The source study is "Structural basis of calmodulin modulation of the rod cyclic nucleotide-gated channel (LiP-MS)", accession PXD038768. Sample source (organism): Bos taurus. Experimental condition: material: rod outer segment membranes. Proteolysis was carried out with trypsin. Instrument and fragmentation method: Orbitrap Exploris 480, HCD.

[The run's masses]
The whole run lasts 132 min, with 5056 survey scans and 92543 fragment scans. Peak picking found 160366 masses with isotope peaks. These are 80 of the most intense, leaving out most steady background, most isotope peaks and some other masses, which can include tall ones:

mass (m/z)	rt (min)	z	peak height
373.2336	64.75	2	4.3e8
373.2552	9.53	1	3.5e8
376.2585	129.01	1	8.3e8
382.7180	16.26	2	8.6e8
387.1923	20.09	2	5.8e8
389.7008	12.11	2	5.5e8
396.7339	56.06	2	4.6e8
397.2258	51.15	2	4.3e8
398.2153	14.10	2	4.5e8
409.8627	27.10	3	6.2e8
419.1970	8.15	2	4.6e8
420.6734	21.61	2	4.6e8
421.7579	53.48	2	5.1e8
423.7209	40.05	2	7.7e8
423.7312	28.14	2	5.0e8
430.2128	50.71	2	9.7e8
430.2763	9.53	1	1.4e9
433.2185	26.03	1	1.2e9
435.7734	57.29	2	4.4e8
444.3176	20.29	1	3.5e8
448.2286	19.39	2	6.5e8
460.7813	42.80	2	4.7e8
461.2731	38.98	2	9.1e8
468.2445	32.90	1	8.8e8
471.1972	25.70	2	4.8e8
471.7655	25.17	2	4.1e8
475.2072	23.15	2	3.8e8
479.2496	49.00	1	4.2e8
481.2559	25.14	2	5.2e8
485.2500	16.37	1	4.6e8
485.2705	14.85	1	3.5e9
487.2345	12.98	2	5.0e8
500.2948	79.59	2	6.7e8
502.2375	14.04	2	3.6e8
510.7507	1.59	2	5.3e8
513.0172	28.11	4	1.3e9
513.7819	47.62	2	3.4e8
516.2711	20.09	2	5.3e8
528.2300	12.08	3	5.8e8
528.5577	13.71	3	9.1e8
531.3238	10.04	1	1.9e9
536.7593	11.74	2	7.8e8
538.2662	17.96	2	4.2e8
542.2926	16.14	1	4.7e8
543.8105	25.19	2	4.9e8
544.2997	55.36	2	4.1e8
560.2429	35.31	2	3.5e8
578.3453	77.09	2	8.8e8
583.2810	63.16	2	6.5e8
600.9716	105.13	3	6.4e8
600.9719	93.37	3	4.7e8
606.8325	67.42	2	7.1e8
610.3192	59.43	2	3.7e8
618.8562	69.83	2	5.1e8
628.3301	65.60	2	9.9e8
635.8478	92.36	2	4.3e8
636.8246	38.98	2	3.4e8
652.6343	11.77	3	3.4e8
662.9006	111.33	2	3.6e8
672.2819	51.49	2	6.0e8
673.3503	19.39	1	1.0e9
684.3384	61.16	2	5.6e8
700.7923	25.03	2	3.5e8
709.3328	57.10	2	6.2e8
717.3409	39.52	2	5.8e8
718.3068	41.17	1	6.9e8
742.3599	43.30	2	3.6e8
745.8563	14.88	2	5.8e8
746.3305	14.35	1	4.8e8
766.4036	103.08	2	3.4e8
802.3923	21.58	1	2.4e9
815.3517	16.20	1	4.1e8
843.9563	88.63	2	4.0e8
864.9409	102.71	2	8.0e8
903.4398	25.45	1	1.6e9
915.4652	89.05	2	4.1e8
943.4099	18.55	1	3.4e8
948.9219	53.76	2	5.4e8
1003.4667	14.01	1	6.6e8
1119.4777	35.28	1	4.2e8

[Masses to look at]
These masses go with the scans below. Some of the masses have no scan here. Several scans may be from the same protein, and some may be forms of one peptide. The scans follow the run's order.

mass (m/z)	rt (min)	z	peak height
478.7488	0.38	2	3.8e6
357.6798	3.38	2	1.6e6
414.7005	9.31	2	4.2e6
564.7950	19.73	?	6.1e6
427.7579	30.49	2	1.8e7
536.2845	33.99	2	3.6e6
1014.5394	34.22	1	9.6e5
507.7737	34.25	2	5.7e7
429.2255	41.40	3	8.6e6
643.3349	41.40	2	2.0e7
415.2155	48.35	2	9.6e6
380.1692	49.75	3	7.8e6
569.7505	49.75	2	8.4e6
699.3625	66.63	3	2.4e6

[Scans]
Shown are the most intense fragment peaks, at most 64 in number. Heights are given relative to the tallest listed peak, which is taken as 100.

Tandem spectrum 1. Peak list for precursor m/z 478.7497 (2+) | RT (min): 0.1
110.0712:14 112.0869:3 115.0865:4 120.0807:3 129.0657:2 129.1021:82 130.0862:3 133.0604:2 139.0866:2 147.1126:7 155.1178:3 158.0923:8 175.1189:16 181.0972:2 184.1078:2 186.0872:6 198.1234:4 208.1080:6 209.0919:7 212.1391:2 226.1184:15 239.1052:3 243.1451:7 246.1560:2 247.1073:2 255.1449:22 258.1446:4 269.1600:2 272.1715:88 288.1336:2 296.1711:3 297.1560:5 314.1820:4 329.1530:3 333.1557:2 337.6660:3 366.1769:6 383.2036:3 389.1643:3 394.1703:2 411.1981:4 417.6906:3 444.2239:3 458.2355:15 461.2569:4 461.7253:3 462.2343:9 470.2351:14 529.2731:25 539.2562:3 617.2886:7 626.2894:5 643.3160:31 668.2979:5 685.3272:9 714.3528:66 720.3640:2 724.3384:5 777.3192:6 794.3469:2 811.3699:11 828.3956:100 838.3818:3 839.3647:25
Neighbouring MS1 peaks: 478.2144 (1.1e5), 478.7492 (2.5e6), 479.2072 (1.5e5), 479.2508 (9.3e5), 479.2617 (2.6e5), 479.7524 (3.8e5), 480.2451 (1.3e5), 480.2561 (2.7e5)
Sequence: KNANAGEPR
ID confidence: 99%
Source protein: Sodium/potassium-transporting ATPase subunit alpha-1 (ATP1A1, Q08DA1)
Peak identities: y1 = 175.12, y2 = 272.17, y4 = 458.24, y5 = 529.27, y6 = 643.32, y7 = 714.35, y8 = 828.40, b2 = 243.15, b3 = 314.18, b7 = 685.33, y1-NH3 = 158.09, y2-NH3 = 255.14, y3-H2O = 383.20, y6-NH3 = 626.29, y8-NH3 = 811.37, b2-NH3 = 226.12, b3-H2O = 296.17, b3-NH3 = 297.16, b4-NH3 = 411.20, b6-NH3 = 539.26, b7-NH3 = 668.30, precursor-NH3^2 = 470.24, internal-AG = 129.07, internal-NA = 186.09, Imm-R-NH3 = 112.09

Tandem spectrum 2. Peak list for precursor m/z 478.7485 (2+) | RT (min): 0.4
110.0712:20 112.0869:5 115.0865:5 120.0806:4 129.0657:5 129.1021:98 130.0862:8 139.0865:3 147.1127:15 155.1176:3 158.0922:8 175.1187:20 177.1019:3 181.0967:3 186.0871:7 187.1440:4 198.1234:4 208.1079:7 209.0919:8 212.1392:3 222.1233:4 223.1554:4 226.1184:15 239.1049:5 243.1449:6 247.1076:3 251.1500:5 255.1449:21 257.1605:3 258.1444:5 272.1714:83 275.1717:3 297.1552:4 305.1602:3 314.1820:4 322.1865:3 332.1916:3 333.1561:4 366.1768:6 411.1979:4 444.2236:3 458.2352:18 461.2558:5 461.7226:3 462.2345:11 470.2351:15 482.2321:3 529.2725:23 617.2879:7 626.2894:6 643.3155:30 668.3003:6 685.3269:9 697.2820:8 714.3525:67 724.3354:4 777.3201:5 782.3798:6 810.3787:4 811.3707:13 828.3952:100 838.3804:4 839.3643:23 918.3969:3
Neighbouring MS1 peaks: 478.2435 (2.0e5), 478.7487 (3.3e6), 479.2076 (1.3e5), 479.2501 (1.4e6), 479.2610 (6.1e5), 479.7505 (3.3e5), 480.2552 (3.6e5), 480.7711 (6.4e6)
The same precursor as scan 1 and at about the same time. Shared peaks include that scan's b7, y1, y2, y4, y5, y6, y7 and y8.
Sequence: KNANAGEPR
ID confidence: 99%
Source protein: Sodium/potassium-transporting ATPase subunit alpha-1 (ATP1A1, Q08DA1)
Peak identities: y1 = 175.12, y2 = 272.17, y4 = 458.24, y5 = 529.27, y6 = 643.32, y7 = 714.35, y8 = 828.40, b2 = 243.14, b3 = 314.18, b7 = 685.33, b8 = 782.38, y1-NH3 = 158.09, y2-NH3 = 255.14, y6-NH3 = 626.29, y8-H2O = 810.38, y8-NH3 = 811.37, b2-NH3 = 226.12, b3-NH3 = 297.16, b4-NH3 = 411.20, b5-NH3 = 482.23, b7-NH3 = 668.30, precursor-NH3^2 = 470.24, internal-AG = 129.07, internal-NA = 186.09, Imm-R-NH3 = 112.09

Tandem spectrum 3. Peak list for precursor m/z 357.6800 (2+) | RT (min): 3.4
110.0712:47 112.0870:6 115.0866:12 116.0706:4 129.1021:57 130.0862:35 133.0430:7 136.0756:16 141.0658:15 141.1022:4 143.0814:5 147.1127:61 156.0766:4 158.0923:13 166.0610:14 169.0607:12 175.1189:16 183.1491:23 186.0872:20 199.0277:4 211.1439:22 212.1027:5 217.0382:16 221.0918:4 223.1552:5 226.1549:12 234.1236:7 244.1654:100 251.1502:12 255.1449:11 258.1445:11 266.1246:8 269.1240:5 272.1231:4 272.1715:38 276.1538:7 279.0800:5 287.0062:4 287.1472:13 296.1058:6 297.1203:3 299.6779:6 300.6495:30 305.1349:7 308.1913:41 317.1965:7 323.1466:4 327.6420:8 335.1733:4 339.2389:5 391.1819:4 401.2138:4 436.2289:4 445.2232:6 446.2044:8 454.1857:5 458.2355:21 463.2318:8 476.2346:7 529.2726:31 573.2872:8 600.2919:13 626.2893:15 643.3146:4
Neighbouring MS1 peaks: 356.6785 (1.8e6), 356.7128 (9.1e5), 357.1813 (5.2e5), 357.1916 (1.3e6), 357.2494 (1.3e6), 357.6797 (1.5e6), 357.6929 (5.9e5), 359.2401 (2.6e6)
Relative to scan 2, this peptide measures about 242.14 Da lighter. The peaks in common include scan 2's y1, y2, y4, y5 and y6.
Sequence: ANAGEPR
ID confidence: 99%
Source protein: Sodium/potassium-transporting ATPase subunit alpha-1 (ATP1A1, Q08DA1)
Peak identities: y1 = 175.12, y2 = 272.17, y3 = 401.21, y4 = 458.24, y5 = 529.27, y6 = 643.31, b2 = 186.09, y2-NH3 = 255.14, y6-NH3 = 626.29, b2-NH3 = 169.06, b4-NH3 = 297.12, a2 = 158.09, Imm-R-NH3 = 112.09

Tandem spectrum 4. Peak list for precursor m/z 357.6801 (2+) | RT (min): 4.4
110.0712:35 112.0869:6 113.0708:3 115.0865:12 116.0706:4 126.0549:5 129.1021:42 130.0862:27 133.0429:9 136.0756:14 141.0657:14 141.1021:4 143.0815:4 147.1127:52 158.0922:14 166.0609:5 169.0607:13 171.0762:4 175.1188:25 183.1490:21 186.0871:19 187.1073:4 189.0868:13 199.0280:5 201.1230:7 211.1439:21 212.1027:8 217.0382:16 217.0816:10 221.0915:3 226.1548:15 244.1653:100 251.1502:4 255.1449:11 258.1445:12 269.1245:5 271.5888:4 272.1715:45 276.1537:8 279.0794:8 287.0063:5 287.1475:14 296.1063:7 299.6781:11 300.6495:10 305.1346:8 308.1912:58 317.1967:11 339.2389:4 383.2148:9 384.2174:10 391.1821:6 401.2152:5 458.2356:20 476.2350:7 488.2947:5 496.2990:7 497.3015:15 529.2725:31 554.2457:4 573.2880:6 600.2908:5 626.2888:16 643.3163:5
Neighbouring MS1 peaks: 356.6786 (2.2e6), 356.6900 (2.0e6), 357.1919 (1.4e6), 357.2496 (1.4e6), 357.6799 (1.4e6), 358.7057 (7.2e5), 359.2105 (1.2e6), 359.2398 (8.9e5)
The same precursor as scan 3. Recurring here: that scan's b2, y1, y2, y3, y4, y5 and y6.
Sequence: ANAGEPR
ID confidence: 99%
Source protein: Sodium/potassium-transporting ATPase subunit alpha-1 (ATP1A1, Q08DA1)
Peak identities: y1 = 175.12, y2 = 272.17, y3 = 401.22, y4 = 458.24, y5 = 529.27, y6 = 643.32, b2 = 186.09, y2-NH3 = 255.14, y6-NH3 = 626.29, b2-NH3 = 169.06, a2 = 158.09, Imm-R-NH3 = 112.09

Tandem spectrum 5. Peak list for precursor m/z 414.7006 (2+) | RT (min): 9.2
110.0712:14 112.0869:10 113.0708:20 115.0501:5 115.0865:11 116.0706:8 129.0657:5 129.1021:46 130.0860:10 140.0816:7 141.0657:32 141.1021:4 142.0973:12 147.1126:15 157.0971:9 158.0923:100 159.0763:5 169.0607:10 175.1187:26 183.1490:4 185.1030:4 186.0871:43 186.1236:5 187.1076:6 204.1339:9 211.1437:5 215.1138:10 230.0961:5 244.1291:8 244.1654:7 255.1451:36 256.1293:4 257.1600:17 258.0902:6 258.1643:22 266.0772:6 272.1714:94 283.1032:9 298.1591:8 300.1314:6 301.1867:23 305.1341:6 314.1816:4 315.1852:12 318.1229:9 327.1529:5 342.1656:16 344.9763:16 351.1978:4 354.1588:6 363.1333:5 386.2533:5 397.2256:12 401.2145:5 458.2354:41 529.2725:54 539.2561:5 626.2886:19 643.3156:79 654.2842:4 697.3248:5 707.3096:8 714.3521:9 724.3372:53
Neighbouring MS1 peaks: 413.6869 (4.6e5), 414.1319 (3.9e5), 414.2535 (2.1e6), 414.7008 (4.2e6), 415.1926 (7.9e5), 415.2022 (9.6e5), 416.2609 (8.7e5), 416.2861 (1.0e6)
Compared with scan 4, the neutral mass is about 114.04 Da heavier. Shared peaks include that scan's y1, y2, y3, y4, y5 and y6. Moved by the same mass: that scan's b2 to 300.13 (b3 here).
Sequence: NANAGEPR
ID confidence: 99%
Source protein: Sodium/potassium-transporting ATPase subunit alpha-1 (ATP1A1, Q08DA1)
Peak identities: y1 = 175.12, y2 = 272.17, y3 = 401.21, y4 = 458.24, y5 = 529.27, y6 = 643.32, y7 = 714.35, b2 = 186.09, b3 = 300.13, b7 = 654.28, y2-NH3 = 255.15, y6-NH3 = 626.29, y7-NH3 = 697.32, b2-NH3 = 169.06, b3-NH3 = 283.10, a2 = 158.09, internal-AG = 129.07, Imm-R-NH3 = 112.09

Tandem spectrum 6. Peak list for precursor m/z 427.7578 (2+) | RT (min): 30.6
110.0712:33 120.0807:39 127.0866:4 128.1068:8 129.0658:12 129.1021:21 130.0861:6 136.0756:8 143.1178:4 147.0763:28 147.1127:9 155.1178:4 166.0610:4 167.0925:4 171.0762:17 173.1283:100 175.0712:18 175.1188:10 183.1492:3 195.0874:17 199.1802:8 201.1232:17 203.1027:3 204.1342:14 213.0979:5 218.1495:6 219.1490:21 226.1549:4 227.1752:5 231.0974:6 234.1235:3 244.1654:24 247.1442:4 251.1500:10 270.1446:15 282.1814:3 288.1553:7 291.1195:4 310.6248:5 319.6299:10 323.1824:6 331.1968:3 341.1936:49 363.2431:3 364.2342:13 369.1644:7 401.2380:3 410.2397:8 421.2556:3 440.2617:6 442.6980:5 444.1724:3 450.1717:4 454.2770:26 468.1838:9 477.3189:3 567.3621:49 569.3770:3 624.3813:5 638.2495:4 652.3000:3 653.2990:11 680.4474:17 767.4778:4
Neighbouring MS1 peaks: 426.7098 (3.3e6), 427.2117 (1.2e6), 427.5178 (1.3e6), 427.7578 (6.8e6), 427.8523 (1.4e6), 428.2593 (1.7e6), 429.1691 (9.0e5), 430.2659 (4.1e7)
Sequence: SSILIHGK
ID confidence: 99%
Source protein: Sodium/potassium-transporting ATPase subunit alpha-1 (ATP1A1, Q08DA1)
Peak identities: y1 = 147.11, y2 = 204.13, y3 = 341.19, y4 = 454.28, y5 = 567.36, y6 = 680.45, y7 = 767.48, b2 = 175.07, b3 = 288.16, b4 = 401.24, y1-H2O = 129.10, y1-NH3 = 130.09, y3-H2O = 323.18, b3-H2O = 270.14, a2 = 147.08, internal-LIH = 364.23, internal-LIHG = 421.26, internal-ILIH = 477.32, Imm-H = 110.07

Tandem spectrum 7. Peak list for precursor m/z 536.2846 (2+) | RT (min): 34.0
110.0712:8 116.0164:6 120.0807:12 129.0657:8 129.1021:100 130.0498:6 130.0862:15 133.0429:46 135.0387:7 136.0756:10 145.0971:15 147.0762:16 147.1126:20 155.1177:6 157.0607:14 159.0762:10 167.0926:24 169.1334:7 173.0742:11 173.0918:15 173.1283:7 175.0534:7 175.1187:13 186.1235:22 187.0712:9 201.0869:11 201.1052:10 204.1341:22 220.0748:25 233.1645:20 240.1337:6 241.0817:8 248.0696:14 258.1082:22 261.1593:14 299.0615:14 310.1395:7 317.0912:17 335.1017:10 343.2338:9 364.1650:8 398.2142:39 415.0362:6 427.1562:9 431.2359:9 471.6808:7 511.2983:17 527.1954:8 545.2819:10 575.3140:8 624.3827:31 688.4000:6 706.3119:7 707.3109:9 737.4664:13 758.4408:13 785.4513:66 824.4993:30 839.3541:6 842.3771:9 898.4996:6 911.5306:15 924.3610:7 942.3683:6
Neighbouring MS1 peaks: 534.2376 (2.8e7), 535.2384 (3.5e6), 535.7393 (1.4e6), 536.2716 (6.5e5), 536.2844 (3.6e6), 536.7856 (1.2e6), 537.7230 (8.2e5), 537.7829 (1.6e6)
Sequence: C[Carbamidomethyl]SSILIH[Carbamidomethyl]GK
ID confidence: 75%
Source protein: Sodium/potassium-transporting ATPase subunit alpha-1 (ATP1A1, Q08DA1), if the peptide is right
Peak identities: y1 = 147.11, y2 = 204.13, y3 = 398.21, y4 = 511.30, y5 = 624.38, y6 = 737.47, y7 = 824.50, y8 = 911.53, b2 = 248.07, b3 = 335.10, y1-H2O = 129.10, y1-NH3 = 130.09, y2-H2O = 186.12, b3-H2O = 317.09, a1 = 133.04, a2 = 220.07, Imm-H = 110.07

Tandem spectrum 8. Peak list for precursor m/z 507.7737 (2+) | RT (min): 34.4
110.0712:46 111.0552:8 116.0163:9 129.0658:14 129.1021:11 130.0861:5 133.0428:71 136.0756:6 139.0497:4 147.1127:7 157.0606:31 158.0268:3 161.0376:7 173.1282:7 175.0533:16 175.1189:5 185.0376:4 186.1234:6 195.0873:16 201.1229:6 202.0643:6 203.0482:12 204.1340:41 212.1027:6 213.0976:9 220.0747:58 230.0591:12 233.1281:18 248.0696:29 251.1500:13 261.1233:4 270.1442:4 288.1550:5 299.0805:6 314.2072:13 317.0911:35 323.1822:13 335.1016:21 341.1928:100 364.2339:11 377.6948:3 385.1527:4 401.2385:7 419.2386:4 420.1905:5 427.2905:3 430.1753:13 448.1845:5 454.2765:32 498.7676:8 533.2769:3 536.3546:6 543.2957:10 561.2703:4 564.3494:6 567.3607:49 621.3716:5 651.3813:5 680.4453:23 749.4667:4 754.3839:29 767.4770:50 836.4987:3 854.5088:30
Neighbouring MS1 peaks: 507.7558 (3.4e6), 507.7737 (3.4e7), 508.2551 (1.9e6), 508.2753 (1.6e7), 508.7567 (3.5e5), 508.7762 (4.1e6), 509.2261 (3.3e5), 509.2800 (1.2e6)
Relative to scan 6, this peptide measures about 160.03 Da heavier. Shared peaks include that scan's y1, y2, y3, y4, y5, y6 and y7. Moved by the same mass: that scan's b2 to 335.10 (b3 here), b3 to 448.18 (b4 here), b4 to 561.27 (b5 here).
Sequence: C[Carbamidomethyl]SSILIHGK
ID confidence: 99%
Source protein: Sodium/potassium-transporting ATPase subunit alpha-1 (ATP1A1, Q08DA1)
Peak identities: y1 = 147.11, y2 = 204.13, y3 = 341.19, y4 = 454.28, y5 = 567.36, y6 = 680.45, y7 = 767.48, y8 = 854.51, b2 = 248.07, b3 = 335.10, b4 = 448.18, b5 = 561.27, y1-H2O = 129.10, y1-NH3 = 130.09, y2-H2O = 186.12, y3-H2O = 323.18, y7-H2O = 749.47, y8-H2O = 836.50, b2-H2O = 230.06, b3-H2O = 317.09, b4-H2O = 430.18, a1 = 133.04, a2 = 220.07, a4 = 420.19, a5 = 533.28, precursor-H2O^2 = 498.77, internal-SI-CO = 173.13, internal-HG = 195.09, internal-SI = 201.12, internal-IH = 251.15, internal-SSI-H2O = 270.14, internal-SSI = 288.16, internal-SIL = 314.21, internal-LIH = 364.23, internal-SSIL = 401.24, internal-SILI = 427.29, Imm-H = 110.07

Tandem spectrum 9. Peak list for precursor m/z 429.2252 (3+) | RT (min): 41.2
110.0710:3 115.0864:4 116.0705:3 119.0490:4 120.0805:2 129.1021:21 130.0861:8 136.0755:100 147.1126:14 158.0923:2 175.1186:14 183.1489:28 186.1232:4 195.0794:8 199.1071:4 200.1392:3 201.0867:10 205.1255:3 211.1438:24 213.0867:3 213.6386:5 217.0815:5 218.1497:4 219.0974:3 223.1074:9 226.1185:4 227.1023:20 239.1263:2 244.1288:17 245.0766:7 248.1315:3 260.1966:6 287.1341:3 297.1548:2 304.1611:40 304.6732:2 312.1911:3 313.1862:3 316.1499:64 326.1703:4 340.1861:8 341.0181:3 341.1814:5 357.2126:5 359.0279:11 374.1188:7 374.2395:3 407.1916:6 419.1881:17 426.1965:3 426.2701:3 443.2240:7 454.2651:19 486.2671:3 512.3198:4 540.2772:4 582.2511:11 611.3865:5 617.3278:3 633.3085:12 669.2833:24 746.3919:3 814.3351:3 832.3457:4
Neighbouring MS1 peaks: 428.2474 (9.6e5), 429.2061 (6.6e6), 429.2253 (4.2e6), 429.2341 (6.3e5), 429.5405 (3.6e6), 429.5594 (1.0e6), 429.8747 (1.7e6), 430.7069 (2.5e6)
Sequence: GKEQPLDEELK
ID confidence: 90%
Source protein: Sodium/potassium-transporting ATPase subunit alpha-1 (ATP1A1, Q08DA1)
Peak identities: y1 = 147.11, y2 = 260.20, y5 = 633.31, y6 = 746.39, b2 = 186.12, b4 = 443.22, b5 = 540.28, y1-H2O = 129.10, y1-NH3 = 130.09, b3-H2O = 297.15, b4-NH3 = 426.20

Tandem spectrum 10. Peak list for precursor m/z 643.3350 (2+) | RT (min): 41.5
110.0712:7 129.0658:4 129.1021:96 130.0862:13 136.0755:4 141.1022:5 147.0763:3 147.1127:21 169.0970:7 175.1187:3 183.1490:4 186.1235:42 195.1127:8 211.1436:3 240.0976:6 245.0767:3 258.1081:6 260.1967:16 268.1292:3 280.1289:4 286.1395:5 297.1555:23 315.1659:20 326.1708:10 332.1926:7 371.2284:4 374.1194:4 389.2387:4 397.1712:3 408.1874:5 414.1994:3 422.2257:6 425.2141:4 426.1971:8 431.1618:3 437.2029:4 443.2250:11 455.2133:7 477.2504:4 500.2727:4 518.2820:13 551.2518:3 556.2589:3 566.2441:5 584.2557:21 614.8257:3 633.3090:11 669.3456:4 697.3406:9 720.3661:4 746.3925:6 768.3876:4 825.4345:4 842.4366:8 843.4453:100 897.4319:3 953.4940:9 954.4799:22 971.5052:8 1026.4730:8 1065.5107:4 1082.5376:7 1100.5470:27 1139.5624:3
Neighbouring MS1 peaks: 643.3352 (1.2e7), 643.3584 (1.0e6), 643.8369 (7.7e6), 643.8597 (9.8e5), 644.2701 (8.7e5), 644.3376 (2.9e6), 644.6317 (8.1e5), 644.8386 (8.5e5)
The same neutral mass as scan 9, in a different charge state and at about the same time. The peaks in common include scan 9's b2, b4, y1, y2, y5 and y6.
Sequence: GKEQPLDEELK
ID confidence: 99%
Source protein: Sodium/potassium-transporting ATPase subunit alpha-1 (ATP1A1, Q08DA1)
Peak identities: y1 = 147.11, y2 = 260.20, y3 = 389.24, y4 = 518.28, y5 = 633.31, y6 = 746.39, y7 = 843.45, y7^2 = 422.23, y8 = 971.51, y9 = 1100.55, y10^2 = 614.83, b2 = 186.12, b3 = 315.17, b4 = 443.23, b7 = 768.39, b8 = 897.43, b9 = 1026.47, b10 = 1139.56, y1-H2O = 129.10, y1-NH3 = 130.09, y3-H2O = 371.23, y4-H2O = 500.27, y7-H2O = 825.43, y8-H2O = 953.49, y8-NH3 = 954.48, y8-H2O^2 = 477.25, y9-H2O = 1082.54, b2-NH3 = 169.10, b3-H2O = 297.16, b4-H2O = 425.21, b4-NH3 = 426.20, internal-PL-CO = 183.15, internal-PL = 211.14, internal-EQ-H2O = 240.10, internal-DE = 245.08, internal-EQ = 258.11, internal-PLD = 326.17, internal-DEE = 374.12, internal-PLDE = 455.21, internal-PLDEE = 584.26, internal-PLDEEL = 697.34

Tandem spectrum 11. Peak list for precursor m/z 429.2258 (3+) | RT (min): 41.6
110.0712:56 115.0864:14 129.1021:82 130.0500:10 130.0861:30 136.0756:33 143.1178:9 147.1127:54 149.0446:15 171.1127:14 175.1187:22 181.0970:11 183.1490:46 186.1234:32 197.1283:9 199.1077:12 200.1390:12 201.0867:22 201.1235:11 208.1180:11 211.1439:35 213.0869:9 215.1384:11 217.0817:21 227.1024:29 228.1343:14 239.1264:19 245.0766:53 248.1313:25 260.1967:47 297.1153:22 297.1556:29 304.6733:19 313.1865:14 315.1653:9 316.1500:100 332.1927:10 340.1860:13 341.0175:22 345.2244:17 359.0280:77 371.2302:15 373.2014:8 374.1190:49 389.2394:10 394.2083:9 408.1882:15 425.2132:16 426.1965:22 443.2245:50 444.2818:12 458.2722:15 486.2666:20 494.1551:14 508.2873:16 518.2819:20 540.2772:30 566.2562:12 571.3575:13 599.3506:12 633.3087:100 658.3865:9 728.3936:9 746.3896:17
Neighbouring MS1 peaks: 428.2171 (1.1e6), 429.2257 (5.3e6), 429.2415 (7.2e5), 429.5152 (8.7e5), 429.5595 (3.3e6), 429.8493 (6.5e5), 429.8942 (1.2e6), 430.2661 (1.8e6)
Same neutral mass as scan 10, in a different charge state and at about the same time. Shared peaks include that scan's b3, b4, y1, y2, y3, y4, y5 and y6.
Sequence: GKEQPLDEELK
ID confidence: 99%
Source protein: Sodium/potassium-transporting ATPase subunit alpha-1 (ATP1A1, Q08DA1)
Peak identities: y1 = 147.11, y2 = 260.20, y3 = 389.24, y4 = 518.28, y5 = 633.31, y6 = 746.39, b2 = 186.12, b3 = 315.17, b4 = 443.22, b5 = 540.28, y1-H2O = 129.10, y1-NH3 = 130.09, y3-H2O = 371.23, b3-H2O = 297.16, b4-H2O = 425.21, b4-NH3 = 426.20, internal-DEE = 374.12

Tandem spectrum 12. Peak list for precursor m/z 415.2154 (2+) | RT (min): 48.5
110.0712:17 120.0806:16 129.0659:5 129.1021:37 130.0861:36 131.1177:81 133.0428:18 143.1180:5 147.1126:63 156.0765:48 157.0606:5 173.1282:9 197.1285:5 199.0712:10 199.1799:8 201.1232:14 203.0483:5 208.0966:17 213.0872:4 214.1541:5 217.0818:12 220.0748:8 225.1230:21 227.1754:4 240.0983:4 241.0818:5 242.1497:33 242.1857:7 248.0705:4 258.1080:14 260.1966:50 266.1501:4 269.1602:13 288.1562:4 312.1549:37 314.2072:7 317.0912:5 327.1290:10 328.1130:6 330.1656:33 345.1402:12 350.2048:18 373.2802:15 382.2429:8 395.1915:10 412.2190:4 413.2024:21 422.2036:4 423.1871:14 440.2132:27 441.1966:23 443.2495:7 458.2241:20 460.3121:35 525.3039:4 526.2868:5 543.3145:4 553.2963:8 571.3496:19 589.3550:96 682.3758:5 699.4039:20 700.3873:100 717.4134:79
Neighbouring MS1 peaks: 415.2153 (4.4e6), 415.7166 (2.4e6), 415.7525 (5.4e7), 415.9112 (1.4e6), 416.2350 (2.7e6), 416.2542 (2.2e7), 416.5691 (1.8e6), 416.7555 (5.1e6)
Sequence: unknown

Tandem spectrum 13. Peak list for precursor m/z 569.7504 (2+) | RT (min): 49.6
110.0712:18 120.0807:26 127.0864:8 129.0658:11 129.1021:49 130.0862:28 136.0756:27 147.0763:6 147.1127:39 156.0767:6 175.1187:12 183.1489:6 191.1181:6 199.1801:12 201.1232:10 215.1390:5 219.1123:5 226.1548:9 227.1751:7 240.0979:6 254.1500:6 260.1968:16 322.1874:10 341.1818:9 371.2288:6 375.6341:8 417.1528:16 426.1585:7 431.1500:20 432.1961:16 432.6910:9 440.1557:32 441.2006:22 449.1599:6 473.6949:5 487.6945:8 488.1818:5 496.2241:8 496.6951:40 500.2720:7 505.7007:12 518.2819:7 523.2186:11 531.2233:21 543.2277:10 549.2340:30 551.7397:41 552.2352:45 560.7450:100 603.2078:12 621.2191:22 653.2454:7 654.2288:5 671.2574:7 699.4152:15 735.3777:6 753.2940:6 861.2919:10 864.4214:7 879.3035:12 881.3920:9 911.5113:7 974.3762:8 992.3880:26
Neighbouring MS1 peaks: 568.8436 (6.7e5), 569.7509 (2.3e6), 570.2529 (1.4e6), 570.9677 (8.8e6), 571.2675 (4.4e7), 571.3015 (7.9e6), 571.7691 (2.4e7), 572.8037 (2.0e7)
Relative to scan 10, the neutral mass is about 147.17 Da lighter. Shared peaks include that scan's y1, y2 and y4. Moved by the same mass: that scan's b7 to 621.22 (b5 here), b9 to 879.30 (b7 here), b10 to 992.39 (b8 here).
Sequence: EQPLDEELK + a calcium ion in place of two protons (+37.947 Da) (site open)
ID confidence: 90%
Source protein: Sodium/potassium-transporting ATPase subunit alpha-1 (ATP1A1, Q08DA1)
Peak identities: y1 = 147.11, y2 = 260.20, y4 = 518.28, y5 = 671.26, y7 = 881.39, y7^2 = 441.20, b5 = 621.22, b7 = 879.30, b8 = 992.39, y1-H2O = 129.10, y1-NH3 = 130.09, y3-H2O = 371.23, y4-H2O = 500.27, y5-H2O = 653.25, y5-NH3 = 654.23, y7-H2O^2 = 432.20, y7-NH3^2 = 432.69, y8-H2O^2 = 496.22, b2-H2O = 240.10, b5-H2O = 603.21, b7-H2O = 861.29, b8-H2O = 974.38, precursor-H2O^2 = 560.75

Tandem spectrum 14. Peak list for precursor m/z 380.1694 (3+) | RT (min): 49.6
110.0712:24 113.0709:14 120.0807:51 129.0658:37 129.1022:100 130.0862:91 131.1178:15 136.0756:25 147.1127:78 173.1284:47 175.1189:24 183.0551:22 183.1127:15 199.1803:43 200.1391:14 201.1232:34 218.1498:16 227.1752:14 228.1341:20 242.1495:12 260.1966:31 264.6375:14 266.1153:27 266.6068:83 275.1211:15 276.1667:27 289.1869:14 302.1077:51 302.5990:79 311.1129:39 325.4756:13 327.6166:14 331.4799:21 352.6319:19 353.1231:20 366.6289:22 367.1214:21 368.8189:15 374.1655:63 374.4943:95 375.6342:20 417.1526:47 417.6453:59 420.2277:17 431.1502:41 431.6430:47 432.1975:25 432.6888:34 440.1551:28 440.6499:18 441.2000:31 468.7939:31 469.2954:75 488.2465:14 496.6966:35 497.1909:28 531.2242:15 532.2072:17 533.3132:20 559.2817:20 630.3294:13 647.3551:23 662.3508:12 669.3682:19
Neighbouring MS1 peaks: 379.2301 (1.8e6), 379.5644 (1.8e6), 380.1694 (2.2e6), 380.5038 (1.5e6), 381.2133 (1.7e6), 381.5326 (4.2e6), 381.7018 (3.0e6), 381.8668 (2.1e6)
Sequence: EQPLDEELK + a calcium ion in place of two protons (+37.947 Da) (site open)
ID confidence: 30%
Source protein: Sodium/potassium-transporting ATPase subunit alpha-1 (ATP1A1, Q08DA1), if the peptide is right
Peak identities: y1 = 147.11, y2 = 260.20, y7^2 = 441.20, y1-H2O = 129.10, y1-NH3 = 130.09, y5-NH3^2 = 327.62, y7-H2O^2 = 432.20, y7-NH3^2 = 432.69, precursor-H2O^3 = 374.17, precursor-NH3^3 = 374.49

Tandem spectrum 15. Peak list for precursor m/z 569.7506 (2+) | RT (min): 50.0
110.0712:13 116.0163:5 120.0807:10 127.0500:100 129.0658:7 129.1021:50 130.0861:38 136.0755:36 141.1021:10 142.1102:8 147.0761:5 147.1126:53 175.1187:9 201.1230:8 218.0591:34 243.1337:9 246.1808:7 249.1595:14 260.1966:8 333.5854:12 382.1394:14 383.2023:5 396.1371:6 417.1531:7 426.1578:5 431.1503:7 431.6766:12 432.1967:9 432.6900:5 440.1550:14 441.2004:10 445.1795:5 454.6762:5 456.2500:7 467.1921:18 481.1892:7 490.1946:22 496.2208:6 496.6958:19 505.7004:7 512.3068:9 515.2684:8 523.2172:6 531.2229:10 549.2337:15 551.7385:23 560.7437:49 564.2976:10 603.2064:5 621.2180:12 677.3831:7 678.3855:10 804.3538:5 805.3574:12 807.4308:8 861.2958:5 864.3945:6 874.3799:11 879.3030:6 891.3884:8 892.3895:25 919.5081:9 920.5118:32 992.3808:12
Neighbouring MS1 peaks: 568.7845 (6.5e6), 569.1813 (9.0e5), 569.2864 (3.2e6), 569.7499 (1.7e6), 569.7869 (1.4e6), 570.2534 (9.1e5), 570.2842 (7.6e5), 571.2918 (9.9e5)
Same precursor as scan 13 and at about the same time. Shared peaks include that scan's b5, b7, b8, y1, y2 and y7^2.
Sequence: EQPLDEELK plus a calcium ion in place of two protons (+37.947 Da), site not determined
ID confidence: 90%
Source protein: Sodium/potassium-transporting ATPase subunit alpha-1 (ATP1A1, Q08DA1)
Peak identities: y1 = 147.11, y2 = 260.20, y7^2 = 441.20, b5 = 621.22, b7 = 879.30, b8 = 992.38, y1-H2O = 129.10, y1-NH3 = 130.09, y7-H2O^2 = 432.20, y7-NH3^2 = 432.69, y8-H2O^2 = 496.22, b5-H2O = 603.21, b7-H2O = 861.30, precursor-H2O^2 = 560.74

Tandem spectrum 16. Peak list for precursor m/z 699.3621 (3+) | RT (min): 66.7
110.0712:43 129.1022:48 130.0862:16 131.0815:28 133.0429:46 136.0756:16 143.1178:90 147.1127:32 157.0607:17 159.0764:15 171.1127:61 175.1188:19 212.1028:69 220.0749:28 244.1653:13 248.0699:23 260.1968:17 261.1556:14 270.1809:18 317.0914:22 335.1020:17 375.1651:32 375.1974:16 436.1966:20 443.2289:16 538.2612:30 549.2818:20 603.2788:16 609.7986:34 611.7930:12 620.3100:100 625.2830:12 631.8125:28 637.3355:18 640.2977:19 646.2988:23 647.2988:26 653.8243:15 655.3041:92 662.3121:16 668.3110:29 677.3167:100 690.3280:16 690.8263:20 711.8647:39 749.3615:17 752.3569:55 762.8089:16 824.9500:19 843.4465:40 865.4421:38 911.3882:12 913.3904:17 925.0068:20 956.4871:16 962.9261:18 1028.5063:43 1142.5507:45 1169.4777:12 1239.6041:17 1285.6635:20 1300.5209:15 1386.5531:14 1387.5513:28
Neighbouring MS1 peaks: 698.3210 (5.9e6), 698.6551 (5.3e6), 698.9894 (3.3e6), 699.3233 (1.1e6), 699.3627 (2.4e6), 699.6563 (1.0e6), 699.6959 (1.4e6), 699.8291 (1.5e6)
Against scan 10, this peptide measures about 810.41 Da heavier. Shared peaks include scan 10's y1, y2 and y7.
Sequence: C[Carbamidomethyl]SSILIHGKEQPLDEELK
ID confidence: 90%
Source protein: Sodium/potassium-transporting ATPase subunit alpha-1 (ATP1A1, Q08DA1)
Peak identities: y1 = 147.11, y2 = 260.20, y7 = 843.45, y11 = 1285.66, y12^2 = 711.86, y14^2 = 824.95, y16^2 = 925.01, b2 = 248.07, b3 = 335.10, y1-H2O = 129.10, y1-NH3 = 130.09, b3-H2O = 317.09, a1 = 133.04, a2 = 220.07, Imm-H = 110.07
Likely interfering peptide: AVVLTSHSMEEC[Carbamidomethyl]EALC[Carbamidomethyl]TR (3+, m/z 698.32): b2 = 171.11, y1 = 175.12, b3 = 270.18, y3 = 436.20, y4 = 549.28, y6 = 749.36

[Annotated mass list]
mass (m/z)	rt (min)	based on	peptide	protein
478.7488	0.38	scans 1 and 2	KNANAGEPR	ATP1A1
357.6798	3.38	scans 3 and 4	ANAGEPR	ATP1A1
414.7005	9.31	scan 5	NANAGEPR	ATP1A1
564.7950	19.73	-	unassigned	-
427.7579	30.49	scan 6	SSILIHGK	ATP1A1
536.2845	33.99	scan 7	C[Carbamidomethyl]SSILIH[Carbamidomethyl]GK (uncertain)	ATP1A1, if the peptide is right
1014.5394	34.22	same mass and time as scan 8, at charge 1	C[Carbamidomethyl]SSILIHGK	ATP1A1
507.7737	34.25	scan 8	C[Carbamidomethyl]SSILIHGK	ATP1A1
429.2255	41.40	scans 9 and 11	GKEQPLDEELK	ATP1A1
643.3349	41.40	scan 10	GKEQPLDEELK	ATP1A1
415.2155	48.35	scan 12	unassigned	-
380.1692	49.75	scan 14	EQPLDEELK plus a calcium ion in place of two protons (+37.947 Da), site not determined (only a guess)	ATP1A1, if the peptide is right
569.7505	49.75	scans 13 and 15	EQPLDEELK with a calcium ion in place of two protons (+37.947 Da) (unlocalised)	ATP1A1
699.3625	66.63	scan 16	C[Carbamidomethyl]SSILIHGKEQPLDEELK	ATP1A1

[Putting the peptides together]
- Scans 1, 2, 3, 4, 5, 6, 8, 9, 10, 11, 13, 15 and 16: 8 peptides of Sodium/potassium-transporting ATPase subunit alpha-1 (ATP1A1, Q08DA1). These scans cover residues 492-500 and 516-533 of its 1021 residues. Scans 7 and 14 may belong here too.